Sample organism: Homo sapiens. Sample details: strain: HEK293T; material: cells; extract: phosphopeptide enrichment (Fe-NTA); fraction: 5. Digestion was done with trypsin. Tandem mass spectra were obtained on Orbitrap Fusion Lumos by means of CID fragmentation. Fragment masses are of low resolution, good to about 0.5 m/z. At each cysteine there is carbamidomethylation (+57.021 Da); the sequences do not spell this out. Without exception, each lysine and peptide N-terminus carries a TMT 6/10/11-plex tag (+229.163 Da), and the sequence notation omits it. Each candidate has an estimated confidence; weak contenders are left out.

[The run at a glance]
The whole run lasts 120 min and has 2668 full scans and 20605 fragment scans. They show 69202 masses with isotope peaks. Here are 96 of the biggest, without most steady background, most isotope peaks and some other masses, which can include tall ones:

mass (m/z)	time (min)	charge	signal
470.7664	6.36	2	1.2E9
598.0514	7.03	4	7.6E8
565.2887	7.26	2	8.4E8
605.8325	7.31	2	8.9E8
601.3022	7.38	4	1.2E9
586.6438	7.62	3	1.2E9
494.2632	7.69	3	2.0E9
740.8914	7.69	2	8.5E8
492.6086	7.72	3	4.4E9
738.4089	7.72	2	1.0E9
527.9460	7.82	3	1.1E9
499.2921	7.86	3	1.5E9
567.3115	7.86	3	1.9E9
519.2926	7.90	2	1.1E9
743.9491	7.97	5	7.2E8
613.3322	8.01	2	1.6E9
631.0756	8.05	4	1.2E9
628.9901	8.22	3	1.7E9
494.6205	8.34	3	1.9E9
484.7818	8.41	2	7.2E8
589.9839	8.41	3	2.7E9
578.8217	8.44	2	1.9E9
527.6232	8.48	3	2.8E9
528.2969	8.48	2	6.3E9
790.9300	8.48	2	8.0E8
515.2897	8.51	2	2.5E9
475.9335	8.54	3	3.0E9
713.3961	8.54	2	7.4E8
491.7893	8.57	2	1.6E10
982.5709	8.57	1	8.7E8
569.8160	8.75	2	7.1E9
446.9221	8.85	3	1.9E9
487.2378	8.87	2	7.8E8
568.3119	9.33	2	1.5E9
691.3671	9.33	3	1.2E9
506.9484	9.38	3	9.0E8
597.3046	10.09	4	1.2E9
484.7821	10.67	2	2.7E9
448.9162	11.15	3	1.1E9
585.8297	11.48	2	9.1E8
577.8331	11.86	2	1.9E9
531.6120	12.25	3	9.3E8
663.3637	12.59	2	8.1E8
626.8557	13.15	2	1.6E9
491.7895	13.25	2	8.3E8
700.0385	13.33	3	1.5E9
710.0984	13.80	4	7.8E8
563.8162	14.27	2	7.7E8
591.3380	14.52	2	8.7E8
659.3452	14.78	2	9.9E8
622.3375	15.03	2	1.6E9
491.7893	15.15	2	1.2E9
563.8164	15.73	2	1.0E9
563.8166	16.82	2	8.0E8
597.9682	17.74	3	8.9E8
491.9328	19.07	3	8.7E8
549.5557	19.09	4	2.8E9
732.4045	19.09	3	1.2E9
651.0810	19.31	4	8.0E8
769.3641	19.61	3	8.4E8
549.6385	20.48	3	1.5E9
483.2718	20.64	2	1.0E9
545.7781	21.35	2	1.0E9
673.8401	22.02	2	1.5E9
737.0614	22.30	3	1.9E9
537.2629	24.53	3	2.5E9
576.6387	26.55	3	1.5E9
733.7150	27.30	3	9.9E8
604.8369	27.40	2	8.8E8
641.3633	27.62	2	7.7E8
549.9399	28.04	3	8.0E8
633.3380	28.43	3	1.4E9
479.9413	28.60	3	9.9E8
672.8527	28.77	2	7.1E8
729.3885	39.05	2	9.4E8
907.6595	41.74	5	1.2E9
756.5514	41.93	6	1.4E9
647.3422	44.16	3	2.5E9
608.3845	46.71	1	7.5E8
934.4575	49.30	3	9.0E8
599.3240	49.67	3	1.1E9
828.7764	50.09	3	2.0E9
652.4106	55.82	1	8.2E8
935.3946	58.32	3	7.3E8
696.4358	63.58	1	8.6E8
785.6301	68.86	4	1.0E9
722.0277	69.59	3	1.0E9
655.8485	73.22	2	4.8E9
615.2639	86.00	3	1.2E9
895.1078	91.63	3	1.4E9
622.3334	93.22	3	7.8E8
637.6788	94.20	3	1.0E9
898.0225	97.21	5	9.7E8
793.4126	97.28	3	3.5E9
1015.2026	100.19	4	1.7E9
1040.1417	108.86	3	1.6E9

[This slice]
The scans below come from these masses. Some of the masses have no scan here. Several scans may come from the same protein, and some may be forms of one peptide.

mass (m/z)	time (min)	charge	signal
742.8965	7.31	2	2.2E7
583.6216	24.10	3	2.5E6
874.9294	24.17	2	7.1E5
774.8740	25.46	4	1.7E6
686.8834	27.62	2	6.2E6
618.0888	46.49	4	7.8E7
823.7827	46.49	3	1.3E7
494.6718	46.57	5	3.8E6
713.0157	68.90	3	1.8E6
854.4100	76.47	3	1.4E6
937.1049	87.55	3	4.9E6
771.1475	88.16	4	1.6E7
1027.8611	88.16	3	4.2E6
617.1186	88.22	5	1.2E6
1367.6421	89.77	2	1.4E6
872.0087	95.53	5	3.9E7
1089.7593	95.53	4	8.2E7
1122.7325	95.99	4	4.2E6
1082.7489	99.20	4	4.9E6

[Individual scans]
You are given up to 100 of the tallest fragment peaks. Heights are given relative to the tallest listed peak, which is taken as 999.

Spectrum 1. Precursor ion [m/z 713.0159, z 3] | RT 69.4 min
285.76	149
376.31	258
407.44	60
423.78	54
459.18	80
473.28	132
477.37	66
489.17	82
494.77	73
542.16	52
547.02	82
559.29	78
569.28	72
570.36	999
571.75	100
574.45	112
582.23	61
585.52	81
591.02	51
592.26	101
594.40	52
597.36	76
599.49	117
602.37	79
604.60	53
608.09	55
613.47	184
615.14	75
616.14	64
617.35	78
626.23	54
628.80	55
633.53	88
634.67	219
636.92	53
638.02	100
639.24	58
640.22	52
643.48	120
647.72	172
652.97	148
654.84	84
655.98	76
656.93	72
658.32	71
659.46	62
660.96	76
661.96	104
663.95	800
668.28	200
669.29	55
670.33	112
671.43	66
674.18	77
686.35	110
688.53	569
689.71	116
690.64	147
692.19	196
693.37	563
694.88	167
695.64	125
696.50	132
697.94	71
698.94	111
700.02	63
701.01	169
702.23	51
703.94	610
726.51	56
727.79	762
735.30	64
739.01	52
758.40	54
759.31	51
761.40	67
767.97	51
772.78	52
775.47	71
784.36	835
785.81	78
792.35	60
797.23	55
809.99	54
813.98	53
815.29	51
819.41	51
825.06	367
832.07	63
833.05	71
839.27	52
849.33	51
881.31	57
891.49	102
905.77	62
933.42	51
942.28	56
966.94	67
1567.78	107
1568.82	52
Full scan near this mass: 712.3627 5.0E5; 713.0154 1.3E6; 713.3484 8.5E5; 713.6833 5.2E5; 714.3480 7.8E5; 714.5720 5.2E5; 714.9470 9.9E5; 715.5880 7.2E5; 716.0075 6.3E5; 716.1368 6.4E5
Candidate sequences:
1. S[Phospho]GGEQAQDWDALPPK | 90%
What each peak is:
376.31	y1
473.28	y2
570.36	y3
285.76	y3^2
813.98	y12^2
839.27	b6
634.67	b9^2
692.19	b10^2
727.79	b11^2
1567.78	b12
784.36	b12^2
670.33	b5-H3PO4
643.48	b10-H3PO4^2
735.30	b12-H3PO4^2
1568.82	b12 isotope

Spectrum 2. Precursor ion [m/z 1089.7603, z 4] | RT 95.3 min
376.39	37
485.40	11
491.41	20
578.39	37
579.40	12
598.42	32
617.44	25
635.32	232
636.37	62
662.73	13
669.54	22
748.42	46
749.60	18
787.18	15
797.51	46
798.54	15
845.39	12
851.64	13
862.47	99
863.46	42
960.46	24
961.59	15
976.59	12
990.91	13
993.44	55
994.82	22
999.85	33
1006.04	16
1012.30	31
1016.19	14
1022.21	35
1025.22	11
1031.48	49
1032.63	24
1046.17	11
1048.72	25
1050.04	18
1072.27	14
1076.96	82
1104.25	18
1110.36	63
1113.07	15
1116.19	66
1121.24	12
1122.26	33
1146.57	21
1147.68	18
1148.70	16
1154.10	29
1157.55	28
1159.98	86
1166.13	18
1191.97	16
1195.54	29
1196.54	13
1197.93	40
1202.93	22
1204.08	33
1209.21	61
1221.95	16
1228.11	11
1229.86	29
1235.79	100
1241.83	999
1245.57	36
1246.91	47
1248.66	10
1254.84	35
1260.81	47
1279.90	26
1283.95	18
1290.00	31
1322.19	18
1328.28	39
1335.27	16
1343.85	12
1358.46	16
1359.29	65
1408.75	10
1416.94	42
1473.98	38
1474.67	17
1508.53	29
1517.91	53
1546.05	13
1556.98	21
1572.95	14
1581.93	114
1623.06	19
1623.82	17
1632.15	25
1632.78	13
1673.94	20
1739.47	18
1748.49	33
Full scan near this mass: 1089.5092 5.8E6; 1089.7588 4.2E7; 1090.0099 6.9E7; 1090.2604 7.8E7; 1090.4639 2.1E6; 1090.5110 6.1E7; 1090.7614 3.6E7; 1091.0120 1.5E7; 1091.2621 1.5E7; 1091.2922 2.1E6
Candidate sequences:
1. AALLAQYADVT[Phospho]DEEDEADEKDDSGATTMNIGSDK | 90%
2. AALLAQYADVTDEEDEADEKDDS[Phospho]GATTMNIGSDK | 5%
Localization is not certain.
What each peak is for the first candidate:
376.39	y1
578.39	y3
635.32	y4
748.42	y5
862.47	y6
993.44	y7
1195.54	y9
1157.55	y18^2
598.42	b4
669.54	b5
797.51	b6
960.46	b7
1031.48	b8
1146.57	b9
1245.57	b10
579.40	y3 isotope
636.37	y4 isotope
749.60	y5 isotope
798.54	b6 isotope
863.46	y6 isotope
961.59	b7 isotope
1032.63	b8 isotope
1147.68	b9 isotope
1196.54	y9 isotope

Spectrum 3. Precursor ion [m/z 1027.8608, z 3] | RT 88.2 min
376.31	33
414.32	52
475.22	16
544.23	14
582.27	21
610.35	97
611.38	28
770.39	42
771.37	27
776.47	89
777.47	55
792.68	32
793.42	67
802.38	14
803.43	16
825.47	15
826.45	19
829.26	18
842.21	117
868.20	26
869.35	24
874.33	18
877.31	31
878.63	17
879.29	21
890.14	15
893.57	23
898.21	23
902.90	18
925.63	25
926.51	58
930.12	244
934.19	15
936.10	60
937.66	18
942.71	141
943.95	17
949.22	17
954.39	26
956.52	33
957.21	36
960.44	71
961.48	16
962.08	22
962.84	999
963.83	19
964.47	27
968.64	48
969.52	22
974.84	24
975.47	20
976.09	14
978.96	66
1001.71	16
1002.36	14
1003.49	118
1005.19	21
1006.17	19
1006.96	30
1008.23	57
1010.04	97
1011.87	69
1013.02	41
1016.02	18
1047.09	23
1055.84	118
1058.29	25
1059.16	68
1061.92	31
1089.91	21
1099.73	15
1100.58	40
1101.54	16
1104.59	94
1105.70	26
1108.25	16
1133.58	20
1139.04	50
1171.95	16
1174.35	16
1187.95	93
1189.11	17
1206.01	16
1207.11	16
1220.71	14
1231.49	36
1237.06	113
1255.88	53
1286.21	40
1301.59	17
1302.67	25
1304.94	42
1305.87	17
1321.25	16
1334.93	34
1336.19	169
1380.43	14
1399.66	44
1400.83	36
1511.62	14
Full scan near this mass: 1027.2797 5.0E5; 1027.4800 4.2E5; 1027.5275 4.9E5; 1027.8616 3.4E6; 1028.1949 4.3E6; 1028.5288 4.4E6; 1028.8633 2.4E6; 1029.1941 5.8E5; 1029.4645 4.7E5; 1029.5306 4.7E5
Candidate sequences:
1. LAPVPS[Phospho]PEPQKPAPVS[Phospho]PES[Phospho]VK | 98%
What each peak is:
376.31	y1
1231.49	y8
1302.67	y9
1399.66	y10
1104.59	y15^2
1334.93	y19^2
414.32	b2
610.35	b4
1100.58	b8
842.21	b11^2
770.39	y5-H3PO4
1006.96	y14-H3PO4^2
1139.04	y16-H3PO4^2
776.47	b6-H3PO4
877.31	b13-H3PO4^2
925.63	b14-H3PO4^2
1304.94	b20-H3PO4^2
942.71	y13-H3PO4^2 or y12^2
1055.84	y15-H3PO4^2 or y14^2
1187.95	y16^2 or y17-H3PO4^2
1237.06	y17^2 or y18-H3PO4^2
611.38	b4 isotope
777.47	b6-H3PO4 isotope
1101.54	b8 isotope
1400.83	y10 isotope

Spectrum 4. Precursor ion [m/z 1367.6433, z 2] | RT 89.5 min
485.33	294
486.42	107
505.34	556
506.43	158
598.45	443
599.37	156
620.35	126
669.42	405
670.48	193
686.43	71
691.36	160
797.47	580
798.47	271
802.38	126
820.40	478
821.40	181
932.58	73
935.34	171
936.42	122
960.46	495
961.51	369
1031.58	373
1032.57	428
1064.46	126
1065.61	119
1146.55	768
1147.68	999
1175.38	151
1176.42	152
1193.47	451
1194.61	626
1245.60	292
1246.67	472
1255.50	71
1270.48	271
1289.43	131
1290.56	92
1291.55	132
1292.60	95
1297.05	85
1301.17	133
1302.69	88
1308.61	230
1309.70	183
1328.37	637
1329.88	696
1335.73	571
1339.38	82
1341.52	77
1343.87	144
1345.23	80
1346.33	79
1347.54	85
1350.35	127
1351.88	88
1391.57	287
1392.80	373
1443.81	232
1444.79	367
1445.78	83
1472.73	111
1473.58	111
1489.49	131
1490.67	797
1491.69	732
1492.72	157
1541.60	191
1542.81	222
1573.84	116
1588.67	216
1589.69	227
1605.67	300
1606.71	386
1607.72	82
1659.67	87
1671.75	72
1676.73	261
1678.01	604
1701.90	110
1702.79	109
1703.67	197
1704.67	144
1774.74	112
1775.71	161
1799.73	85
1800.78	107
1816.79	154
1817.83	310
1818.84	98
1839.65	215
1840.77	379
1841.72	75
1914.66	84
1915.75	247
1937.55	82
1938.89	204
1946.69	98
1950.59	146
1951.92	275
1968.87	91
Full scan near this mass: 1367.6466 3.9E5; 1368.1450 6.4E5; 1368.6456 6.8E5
Relative to scan 2, the neutral mass is about 1621.74 Da lighter. The peaks in common include scan 2's b4, b5, b6, b7, b8, b9 and b10.
Candidate sequences:
1. AALLAQYADVT[Phospho]DEEDEADEK | 99%
What each peak is:
505.34	y2
620.35	y3
691.36	y4
820.40	y5
935.34	y6
1064.46	y7
1193.47	y8
1308.61	y9
1489.49	y10
1588.67	y11
1703.67	y12
1774.74	y13
485.33	b3
598.45	b4
669.42	b5
797.47	b6
960.46	b7
1031.58	b8
1146.55	b9
1245.60	b10
1541.60	b12
1799.73	b14
802.38	y5-H2O
1291.55	y9-NH3
1391.57	y10-H3PO4
1490.67	y11-H3PO4
1605.67	y12-H3PO4
1676.73	y13-H3PO4
1443.81	b12-H3PO4
1701.90	b14-H3PO4
1816.79	b15-H3PO4
932.58	a7
486.42	b3 isotope
506.43	y2 isotope
599.37	b4 isotope
670.48	b5 isotope
798.47	b6 isotope
821.40	y5 isotope
936.42	y6 isotope
961.51	b7 isotope
1292.60	y9-NH3 isotope
1309.70	y9 isotope
1491.69	y11-H3PO4 isotope
1589.69	y11 isotope
1702.79	b14-H3PO4 isotope
1704.67	y12 isotope
1800.78	b14 isotope

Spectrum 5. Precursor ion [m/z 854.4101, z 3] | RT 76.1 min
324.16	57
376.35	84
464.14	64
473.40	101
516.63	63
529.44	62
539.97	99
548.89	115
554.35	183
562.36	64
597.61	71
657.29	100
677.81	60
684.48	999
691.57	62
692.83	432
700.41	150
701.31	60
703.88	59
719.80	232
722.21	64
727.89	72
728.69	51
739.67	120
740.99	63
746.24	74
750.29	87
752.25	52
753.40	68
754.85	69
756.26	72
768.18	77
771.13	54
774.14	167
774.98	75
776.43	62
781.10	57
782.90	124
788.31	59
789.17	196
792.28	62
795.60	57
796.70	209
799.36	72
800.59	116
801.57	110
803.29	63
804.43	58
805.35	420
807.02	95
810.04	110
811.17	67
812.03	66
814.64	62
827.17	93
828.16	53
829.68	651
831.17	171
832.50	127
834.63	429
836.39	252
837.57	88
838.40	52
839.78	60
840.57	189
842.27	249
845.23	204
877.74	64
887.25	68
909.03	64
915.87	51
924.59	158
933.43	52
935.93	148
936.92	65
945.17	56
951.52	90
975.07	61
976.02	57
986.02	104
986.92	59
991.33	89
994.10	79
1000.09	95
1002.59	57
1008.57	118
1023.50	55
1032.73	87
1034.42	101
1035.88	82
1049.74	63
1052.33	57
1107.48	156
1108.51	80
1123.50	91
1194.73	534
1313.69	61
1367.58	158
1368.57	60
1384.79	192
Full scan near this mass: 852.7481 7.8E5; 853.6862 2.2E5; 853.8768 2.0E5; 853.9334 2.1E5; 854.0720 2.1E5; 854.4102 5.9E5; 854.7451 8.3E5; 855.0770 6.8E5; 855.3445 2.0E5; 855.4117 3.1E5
Candidate sequences:
1. QLSSTS[Phospho]PLAPYPTSQMVSSDR | 80%
2. other | 20%
What each peak is:
464.14	y4
1107.48	y10
554.35	y10^2
1367.58	y12
684.48	y12^2
719.80	y13^2
1002.59	y18^2
1123.50	b8
827.17	b13^2
1000.09	b16^2
805.35	y7-NH3
1108.51	y10 isotope
1368.57	y12 isotope

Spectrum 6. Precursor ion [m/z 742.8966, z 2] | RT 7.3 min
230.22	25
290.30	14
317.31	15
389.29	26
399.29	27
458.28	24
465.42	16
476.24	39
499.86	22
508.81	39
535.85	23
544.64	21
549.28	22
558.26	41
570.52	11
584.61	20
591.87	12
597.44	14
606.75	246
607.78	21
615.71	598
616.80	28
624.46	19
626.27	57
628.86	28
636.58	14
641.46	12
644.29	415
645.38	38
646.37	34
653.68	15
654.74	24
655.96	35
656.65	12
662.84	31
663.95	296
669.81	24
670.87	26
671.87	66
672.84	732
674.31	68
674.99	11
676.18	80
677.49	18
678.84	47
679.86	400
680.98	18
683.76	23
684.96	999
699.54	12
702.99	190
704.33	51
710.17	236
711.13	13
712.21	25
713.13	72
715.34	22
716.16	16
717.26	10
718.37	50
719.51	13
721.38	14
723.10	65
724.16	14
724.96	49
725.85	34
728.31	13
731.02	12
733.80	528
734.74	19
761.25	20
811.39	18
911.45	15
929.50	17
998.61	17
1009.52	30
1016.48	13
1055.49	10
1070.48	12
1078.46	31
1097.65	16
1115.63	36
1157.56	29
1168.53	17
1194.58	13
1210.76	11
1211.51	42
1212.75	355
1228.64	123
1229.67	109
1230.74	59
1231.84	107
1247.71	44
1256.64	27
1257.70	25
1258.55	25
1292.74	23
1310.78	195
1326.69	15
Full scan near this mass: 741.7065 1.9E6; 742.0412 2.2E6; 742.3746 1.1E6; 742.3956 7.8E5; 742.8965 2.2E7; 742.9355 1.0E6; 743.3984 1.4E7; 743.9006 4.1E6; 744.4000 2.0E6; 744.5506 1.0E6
Candidate sequences:
1. SKSPAS[Phospho]VDR | 50%
2. SKS[Phospho]PASVDR | 50%
Localization is not certain.
What each peak is for the first candidate:
389.29	y3
674.31	b2
1310.78	b8
458.28	y4-H3PO4
626.27	y6-H3PO4
535.85	y8-H3PO4^2
998.61	b6-H3PO4
1078.46	b6-H2O
499.86	b6-H3PO4^2
1097.65	b7-H3PO4
1212.75	b8-H3PO4
1292.74	b8-H2O
606.75	b8-H3PO4^2
733.80	p-H2O^2

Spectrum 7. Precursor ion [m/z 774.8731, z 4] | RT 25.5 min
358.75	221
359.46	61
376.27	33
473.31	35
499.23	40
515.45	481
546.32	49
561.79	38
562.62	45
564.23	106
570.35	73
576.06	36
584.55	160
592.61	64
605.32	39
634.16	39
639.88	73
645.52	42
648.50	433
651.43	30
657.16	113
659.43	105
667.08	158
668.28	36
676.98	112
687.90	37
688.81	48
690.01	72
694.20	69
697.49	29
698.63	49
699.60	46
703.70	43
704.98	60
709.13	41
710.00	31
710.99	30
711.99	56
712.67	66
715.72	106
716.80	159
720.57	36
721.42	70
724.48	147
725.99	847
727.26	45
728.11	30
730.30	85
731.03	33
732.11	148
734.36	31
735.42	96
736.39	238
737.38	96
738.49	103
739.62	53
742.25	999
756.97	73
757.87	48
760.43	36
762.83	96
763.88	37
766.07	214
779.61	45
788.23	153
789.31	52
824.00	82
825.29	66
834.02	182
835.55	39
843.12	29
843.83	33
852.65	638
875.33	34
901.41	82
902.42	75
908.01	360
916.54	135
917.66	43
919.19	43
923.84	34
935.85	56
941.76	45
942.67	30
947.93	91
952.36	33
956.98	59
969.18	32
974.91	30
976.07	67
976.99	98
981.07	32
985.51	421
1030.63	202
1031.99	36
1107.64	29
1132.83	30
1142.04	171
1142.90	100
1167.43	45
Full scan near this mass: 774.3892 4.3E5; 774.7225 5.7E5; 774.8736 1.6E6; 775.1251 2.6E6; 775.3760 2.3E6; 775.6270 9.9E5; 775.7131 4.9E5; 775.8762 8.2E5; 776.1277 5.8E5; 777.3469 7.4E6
Candidate sequences:
1. STQIENQHQGAQDTSDLMS[Phospho]PSKR | 98%
What each peak is:
358.75	y4^2
901.41	y14^2
546.32	b3
659.43	b4
1030.63	b7
584.55	b8^2
648.50	b9^2
676.98	b10^2
834.02	b13^2
985.51	b16^2
667.08	y10-H3PO4^2
724.48	y11-H3PO4^2
824.00	y13-H3PO4^2
852.65	y14-H3PO4^2
1142.04	b19-H3PO4^2
515.45	y7-H3PO4^2 or y2-NH3
916.54	y6-H3PO4 or y15-H3PO4^2

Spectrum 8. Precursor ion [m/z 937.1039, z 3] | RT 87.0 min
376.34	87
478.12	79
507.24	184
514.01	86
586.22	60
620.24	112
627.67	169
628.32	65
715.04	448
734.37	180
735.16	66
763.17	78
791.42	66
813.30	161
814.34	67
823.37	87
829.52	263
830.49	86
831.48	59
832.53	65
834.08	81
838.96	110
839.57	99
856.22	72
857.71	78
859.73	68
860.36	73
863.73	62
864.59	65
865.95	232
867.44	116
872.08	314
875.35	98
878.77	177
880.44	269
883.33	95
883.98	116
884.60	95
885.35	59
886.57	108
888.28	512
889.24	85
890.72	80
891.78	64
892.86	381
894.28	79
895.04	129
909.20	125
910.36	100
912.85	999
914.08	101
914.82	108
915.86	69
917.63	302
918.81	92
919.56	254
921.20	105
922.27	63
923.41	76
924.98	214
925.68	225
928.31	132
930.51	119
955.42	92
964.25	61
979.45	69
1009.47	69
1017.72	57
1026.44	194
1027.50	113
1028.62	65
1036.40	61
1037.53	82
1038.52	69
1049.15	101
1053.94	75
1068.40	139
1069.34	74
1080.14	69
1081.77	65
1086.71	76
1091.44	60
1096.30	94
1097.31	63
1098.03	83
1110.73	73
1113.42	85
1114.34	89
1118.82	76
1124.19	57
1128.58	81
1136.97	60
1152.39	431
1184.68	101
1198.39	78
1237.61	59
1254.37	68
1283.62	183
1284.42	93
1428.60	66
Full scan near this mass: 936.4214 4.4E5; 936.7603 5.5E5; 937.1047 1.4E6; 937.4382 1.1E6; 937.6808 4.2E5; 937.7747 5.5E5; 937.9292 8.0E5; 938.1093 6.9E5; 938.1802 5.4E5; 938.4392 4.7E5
Candidate sequences:
1. INENIAAASST[Phospho]PFSS[Phospho]PVNLSTSGR | 40%
2. INENIAAASS[Phospho]TPFSS[Phospho]PVNLSTSGR | 20%
3. INENIAAASST[Phospho]PFS[Phospho]SPVNLSTSGR | 10%
4. INENIAAAS[Phospho]STPFSS[Phospho]PVNLSTSGR | 10%
5. other | 20%
Localization is not certain.
What each peak is for the first candidate:
507.24	y5
620.24	y6
734.37	y7
930.51	y9
1428.60	y13
715.04	y13^2
892.86	y16^2
586.22	b3
884.60	b6
1026.44	b8
1152.39	b19^2
867.44	b6-NH3
1283.62	b11-H3PO4
1027.50	b8 isotope
1284.42	b11-H3PO4 isotope

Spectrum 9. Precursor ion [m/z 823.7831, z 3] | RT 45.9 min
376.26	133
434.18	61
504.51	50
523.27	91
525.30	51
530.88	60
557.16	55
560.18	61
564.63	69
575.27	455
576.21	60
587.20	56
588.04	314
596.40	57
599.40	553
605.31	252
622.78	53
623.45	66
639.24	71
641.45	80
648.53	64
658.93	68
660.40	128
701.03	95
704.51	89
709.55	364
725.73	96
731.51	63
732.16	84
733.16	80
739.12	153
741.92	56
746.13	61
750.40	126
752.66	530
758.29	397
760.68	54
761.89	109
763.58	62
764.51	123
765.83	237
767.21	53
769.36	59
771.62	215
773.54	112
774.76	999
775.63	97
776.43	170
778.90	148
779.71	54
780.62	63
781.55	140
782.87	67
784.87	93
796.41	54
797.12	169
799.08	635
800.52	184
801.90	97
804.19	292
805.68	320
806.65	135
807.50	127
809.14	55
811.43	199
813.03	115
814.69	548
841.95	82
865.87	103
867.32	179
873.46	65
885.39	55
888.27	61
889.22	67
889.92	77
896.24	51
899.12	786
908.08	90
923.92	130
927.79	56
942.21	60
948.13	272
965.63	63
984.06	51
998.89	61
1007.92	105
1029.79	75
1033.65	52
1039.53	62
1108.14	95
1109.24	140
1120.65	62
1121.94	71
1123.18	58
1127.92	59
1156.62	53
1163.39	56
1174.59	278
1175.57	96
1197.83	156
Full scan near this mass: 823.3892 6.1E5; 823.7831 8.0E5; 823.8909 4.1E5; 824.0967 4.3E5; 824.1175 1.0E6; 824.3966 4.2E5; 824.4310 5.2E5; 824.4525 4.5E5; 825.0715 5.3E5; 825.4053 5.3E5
Candidate sequences:
1. ETDPVKS[Phospho]PPLPEHQK | 98%
What each peak is:
376.26	y1
641.45	y3
867.32	y5
1174.59	y8
588.04	y8^2
948.13	y12^2
704.51	y14^3
575.27	b3
599.40	b7-H3PO4^2
865.87	b12-H3PO4^2
801.90	b10^2 or b11-H3PO4^2
899.12	y12-H3PO4^2 or y11^2
576.21	b3 isotope
1175.57	y8 isotope

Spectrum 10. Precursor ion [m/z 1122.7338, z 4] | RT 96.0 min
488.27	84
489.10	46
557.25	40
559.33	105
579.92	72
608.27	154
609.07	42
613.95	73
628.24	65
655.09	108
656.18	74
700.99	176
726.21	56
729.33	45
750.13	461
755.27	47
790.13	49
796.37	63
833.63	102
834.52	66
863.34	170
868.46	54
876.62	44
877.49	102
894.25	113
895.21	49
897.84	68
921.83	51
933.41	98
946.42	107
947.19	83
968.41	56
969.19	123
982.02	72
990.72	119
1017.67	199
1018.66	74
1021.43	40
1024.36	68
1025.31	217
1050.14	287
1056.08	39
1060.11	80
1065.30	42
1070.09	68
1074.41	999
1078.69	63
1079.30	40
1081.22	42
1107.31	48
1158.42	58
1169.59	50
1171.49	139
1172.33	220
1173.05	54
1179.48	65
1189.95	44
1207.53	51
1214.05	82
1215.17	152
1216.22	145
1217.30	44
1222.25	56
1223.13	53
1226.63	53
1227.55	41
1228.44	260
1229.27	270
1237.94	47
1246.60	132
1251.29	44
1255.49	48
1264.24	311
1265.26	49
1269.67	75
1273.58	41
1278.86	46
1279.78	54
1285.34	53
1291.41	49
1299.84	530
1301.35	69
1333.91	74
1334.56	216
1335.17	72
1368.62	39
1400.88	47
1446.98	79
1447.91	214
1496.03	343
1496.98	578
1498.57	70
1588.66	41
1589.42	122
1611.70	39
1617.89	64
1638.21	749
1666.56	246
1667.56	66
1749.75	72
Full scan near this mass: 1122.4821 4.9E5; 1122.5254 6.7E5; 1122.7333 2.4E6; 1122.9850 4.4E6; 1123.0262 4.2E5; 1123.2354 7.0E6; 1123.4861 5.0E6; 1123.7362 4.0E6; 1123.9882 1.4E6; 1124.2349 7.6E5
Candidate sequences:
1. QSHFPETLGPPSASSPES[Phospho]PVLAAS[Phospho]PEPWGPS[Phospho]PAAS[Phospho]PESR | 55%
2. QSHFPETLGPPSASS[Phospho]PESPVLAAS[Phospho]PEPWGPS[Phospho]PAAS[Phospho]PESR | 30%
3. other | 15%
Localization is not certain.
What each peak is for the first candidate:
488.27	y4
655.09	y5
726.21	y6
894.25	y8
1158.42	y10
608.27	y11^2
1498.57	y13
750.13	y13^2
946.42	y16^2
1017.67	y18^2
1074.41	y19^2
1255.49	y22^2
1368.62	y24^2
729.33	b4
1169.59	b8
1226.63	b9
833.63	b14^2
1171.49	b20^2
1228.44	b21^2
1496.03	b26^2
557.25	y5-H3PO4
628.24	y6-H3PO4
796.37	y8-H3PO4
559.33	y11-H3PO4^2
700.99	y13-H3PO4^2
968.41	y18-H3PO4^2
1025.31	y19-H3PO4^2
1246.60	y22-H2O^2
1333.91	b24-H3PO4^2
895.21	y8 isotope
1227.55	b9 isotope

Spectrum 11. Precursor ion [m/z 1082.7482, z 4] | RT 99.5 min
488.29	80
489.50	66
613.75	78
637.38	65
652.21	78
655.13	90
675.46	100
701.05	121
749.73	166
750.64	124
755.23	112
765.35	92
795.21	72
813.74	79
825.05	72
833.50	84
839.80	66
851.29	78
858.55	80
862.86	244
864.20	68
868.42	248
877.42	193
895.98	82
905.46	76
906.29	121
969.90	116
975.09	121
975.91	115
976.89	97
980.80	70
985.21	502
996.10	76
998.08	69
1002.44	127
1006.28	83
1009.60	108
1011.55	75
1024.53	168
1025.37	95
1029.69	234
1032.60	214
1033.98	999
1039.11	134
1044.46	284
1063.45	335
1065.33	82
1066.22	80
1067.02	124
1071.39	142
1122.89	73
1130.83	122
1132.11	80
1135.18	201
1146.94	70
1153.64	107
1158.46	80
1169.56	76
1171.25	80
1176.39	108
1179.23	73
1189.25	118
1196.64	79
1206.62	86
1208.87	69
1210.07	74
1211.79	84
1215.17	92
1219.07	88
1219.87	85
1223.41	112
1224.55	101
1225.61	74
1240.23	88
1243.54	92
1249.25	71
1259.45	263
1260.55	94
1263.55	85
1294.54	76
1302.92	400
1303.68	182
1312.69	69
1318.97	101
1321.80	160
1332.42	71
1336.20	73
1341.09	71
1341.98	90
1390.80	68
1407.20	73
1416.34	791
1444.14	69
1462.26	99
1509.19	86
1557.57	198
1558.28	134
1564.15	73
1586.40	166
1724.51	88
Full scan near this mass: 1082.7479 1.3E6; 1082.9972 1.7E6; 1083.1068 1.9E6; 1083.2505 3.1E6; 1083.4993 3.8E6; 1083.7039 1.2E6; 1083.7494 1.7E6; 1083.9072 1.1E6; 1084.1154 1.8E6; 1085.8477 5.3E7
Candidate sequences:
1. QSHFPETLGPPSASSPESPVLAASPEPWGPS[Phospho]PAAS[Phospho]PESR | 80%
2. QSHFPETLGPPSASSPESPVLAASPEPWGPSPAAS[Phospho]PES[Phospho]R | 5%
3. other | 15%
Localization is not certain.
What each peak is for the first candidate:
488.29	y4
655.13	y5
1158.46	y10
1724.51	y15
862.86	y15^2
1033.98	y19^2
1240.23	y23^2
1332.42	y25^2
1169.56	b8
613.75	b9^2
833.50	b14^2
1259.45	b23^2
1302.92	b24^2
1557.57	b28^2
637.38	y5-H2O
652.21	y12-H3PO4^2
985.21	y19-H3PO4^2
1179.23	b21-H2O^2
877.42	y8-NH3 or b15^2

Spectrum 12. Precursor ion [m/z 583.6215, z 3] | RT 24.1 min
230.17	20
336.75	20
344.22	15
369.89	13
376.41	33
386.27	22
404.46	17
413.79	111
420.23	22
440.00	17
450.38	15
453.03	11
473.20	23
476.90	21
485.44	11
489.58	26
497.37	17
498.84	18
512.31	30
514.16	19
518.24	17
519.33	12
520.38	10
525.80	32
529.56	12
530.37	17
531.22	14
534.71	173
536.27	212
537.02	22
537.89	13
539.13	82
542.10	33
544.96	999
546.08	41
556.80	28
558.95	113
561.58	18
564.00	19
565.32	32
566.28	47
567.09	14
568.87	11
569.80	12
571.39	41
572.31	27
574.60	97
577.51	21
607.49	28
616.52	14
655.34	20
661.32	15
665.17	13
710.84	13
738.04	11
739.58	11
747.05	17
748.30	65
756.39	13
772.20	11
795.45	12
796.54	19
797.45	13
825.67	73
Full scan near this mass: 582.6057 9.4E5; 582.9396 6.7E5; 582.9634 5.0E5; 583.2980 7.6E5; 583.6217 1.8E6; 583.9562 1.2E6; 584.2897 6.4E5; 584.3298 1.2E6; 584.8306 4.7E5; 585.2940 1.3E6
Candidate sequences:
1. VVNITS[Phospho]PGHDASSR | 95%
What each peak is:
420.23	y4
336.75	y6^2
413.79	y8^2
558.95	b9-H3PO4^2

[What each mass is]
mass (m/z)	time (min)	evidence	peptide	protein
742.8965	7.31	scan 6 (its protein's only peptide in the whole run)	SKSPAS[Phospho]VDR (site uncertain)	SRSF5 (rests on one peptide)
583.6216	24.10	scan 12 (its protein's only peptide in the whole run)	VVNITS[Phospho]PGHDASSR	ELF2 (rests on one peptide)
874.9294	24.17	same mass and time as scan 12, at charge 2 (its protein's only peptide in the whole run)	VVNITS[Phospho]PGHDASSR	ELF2 (rests on one peptide)
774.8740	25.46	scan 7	STQIENQHQGAQDTSDLMS[Phospho]PSKR	INTS10
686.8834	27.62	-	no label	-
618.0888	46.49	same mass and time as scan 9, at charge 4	ETDPVKS[Phospho]PPLPEHQK	CHAMP1
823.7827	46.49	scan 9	ETDPVKS[Phospho]PPLPEHQK	CHAMP1
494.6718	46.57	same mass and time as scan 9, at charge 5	ETDPVKS[Phospho]PPLPEHQK	CHAMP1
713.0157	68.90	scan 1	S[Phospho]GGEQAQDWDALPPK	EMG1
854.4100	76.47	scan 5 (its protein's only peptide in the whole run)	QLSSTS[Phospho]PLAPYPTSQMVSSDR (uncertain)	CRTC3, if the peptide is right (rests on one peptide)
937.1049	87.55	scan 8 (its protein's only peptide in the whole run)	INENIAAASST[Phospho]PFSS[Phospho]PVNLSTSGR (site uncertain)	BAZ2B (rests on one peptide)
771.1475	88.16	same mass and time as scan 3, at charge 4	LAPVPS[Phospho]PEPQKPAPVS[Phospho]PES[Phospho]VK	CHAMP1
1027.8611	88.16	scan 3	LAPVPS[Phospho]PEPQKPAPVS[Phospho]PES[Phospho]VK	CHAMP1
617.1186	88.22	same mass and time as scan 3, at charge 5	LAPVPS[Phospho]PEPQKPAPVS[Phospho]PES[Phospho]VK	CHAMP1
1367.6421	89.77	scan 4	AALLAQYADVT[Phospho]DEEDEADEK	CCDC43
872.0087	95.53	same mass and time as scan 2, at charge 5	AALLAQYADVT[Phospho]DEEDEADEKDDSGATTMNIGSDK (site uncertain)	CCDC43
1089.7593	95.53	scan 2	AALLAQYADVT[Phospho]DEEDEADEKDDSGATTMNIGSDK (site uncertain)	CCDC43
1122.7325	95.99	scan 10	QSHFPETLGPPSASSPES[Phospho]PVLAAS[Phospho]PEPWGPS[Phospho]PAAS[Phospho]PESR (site uncertain)	CHAMP1
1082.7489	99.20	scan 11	QSHFPETLGPPSASSPESPVLAASPEPWGPS[Phospho]PAAS[Phospho]PESR (site uncertain)	CHAMP1

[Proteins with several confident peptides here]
- Scans 2 and 4: 2 peptides of Coiled-coil domain-containing protein 43 (CCDC43, Q96MW1). These scans cover residues 129-162 of its 224 residues.
- Scans 3, 9, 10 and 11: 3 peptides of Chromosome alignment-maintaining phosphoprotein 1 (CHAMP1, Q96JM3). These scans cover residues 102-116, 199-219 and 230-268 of its 812 residues.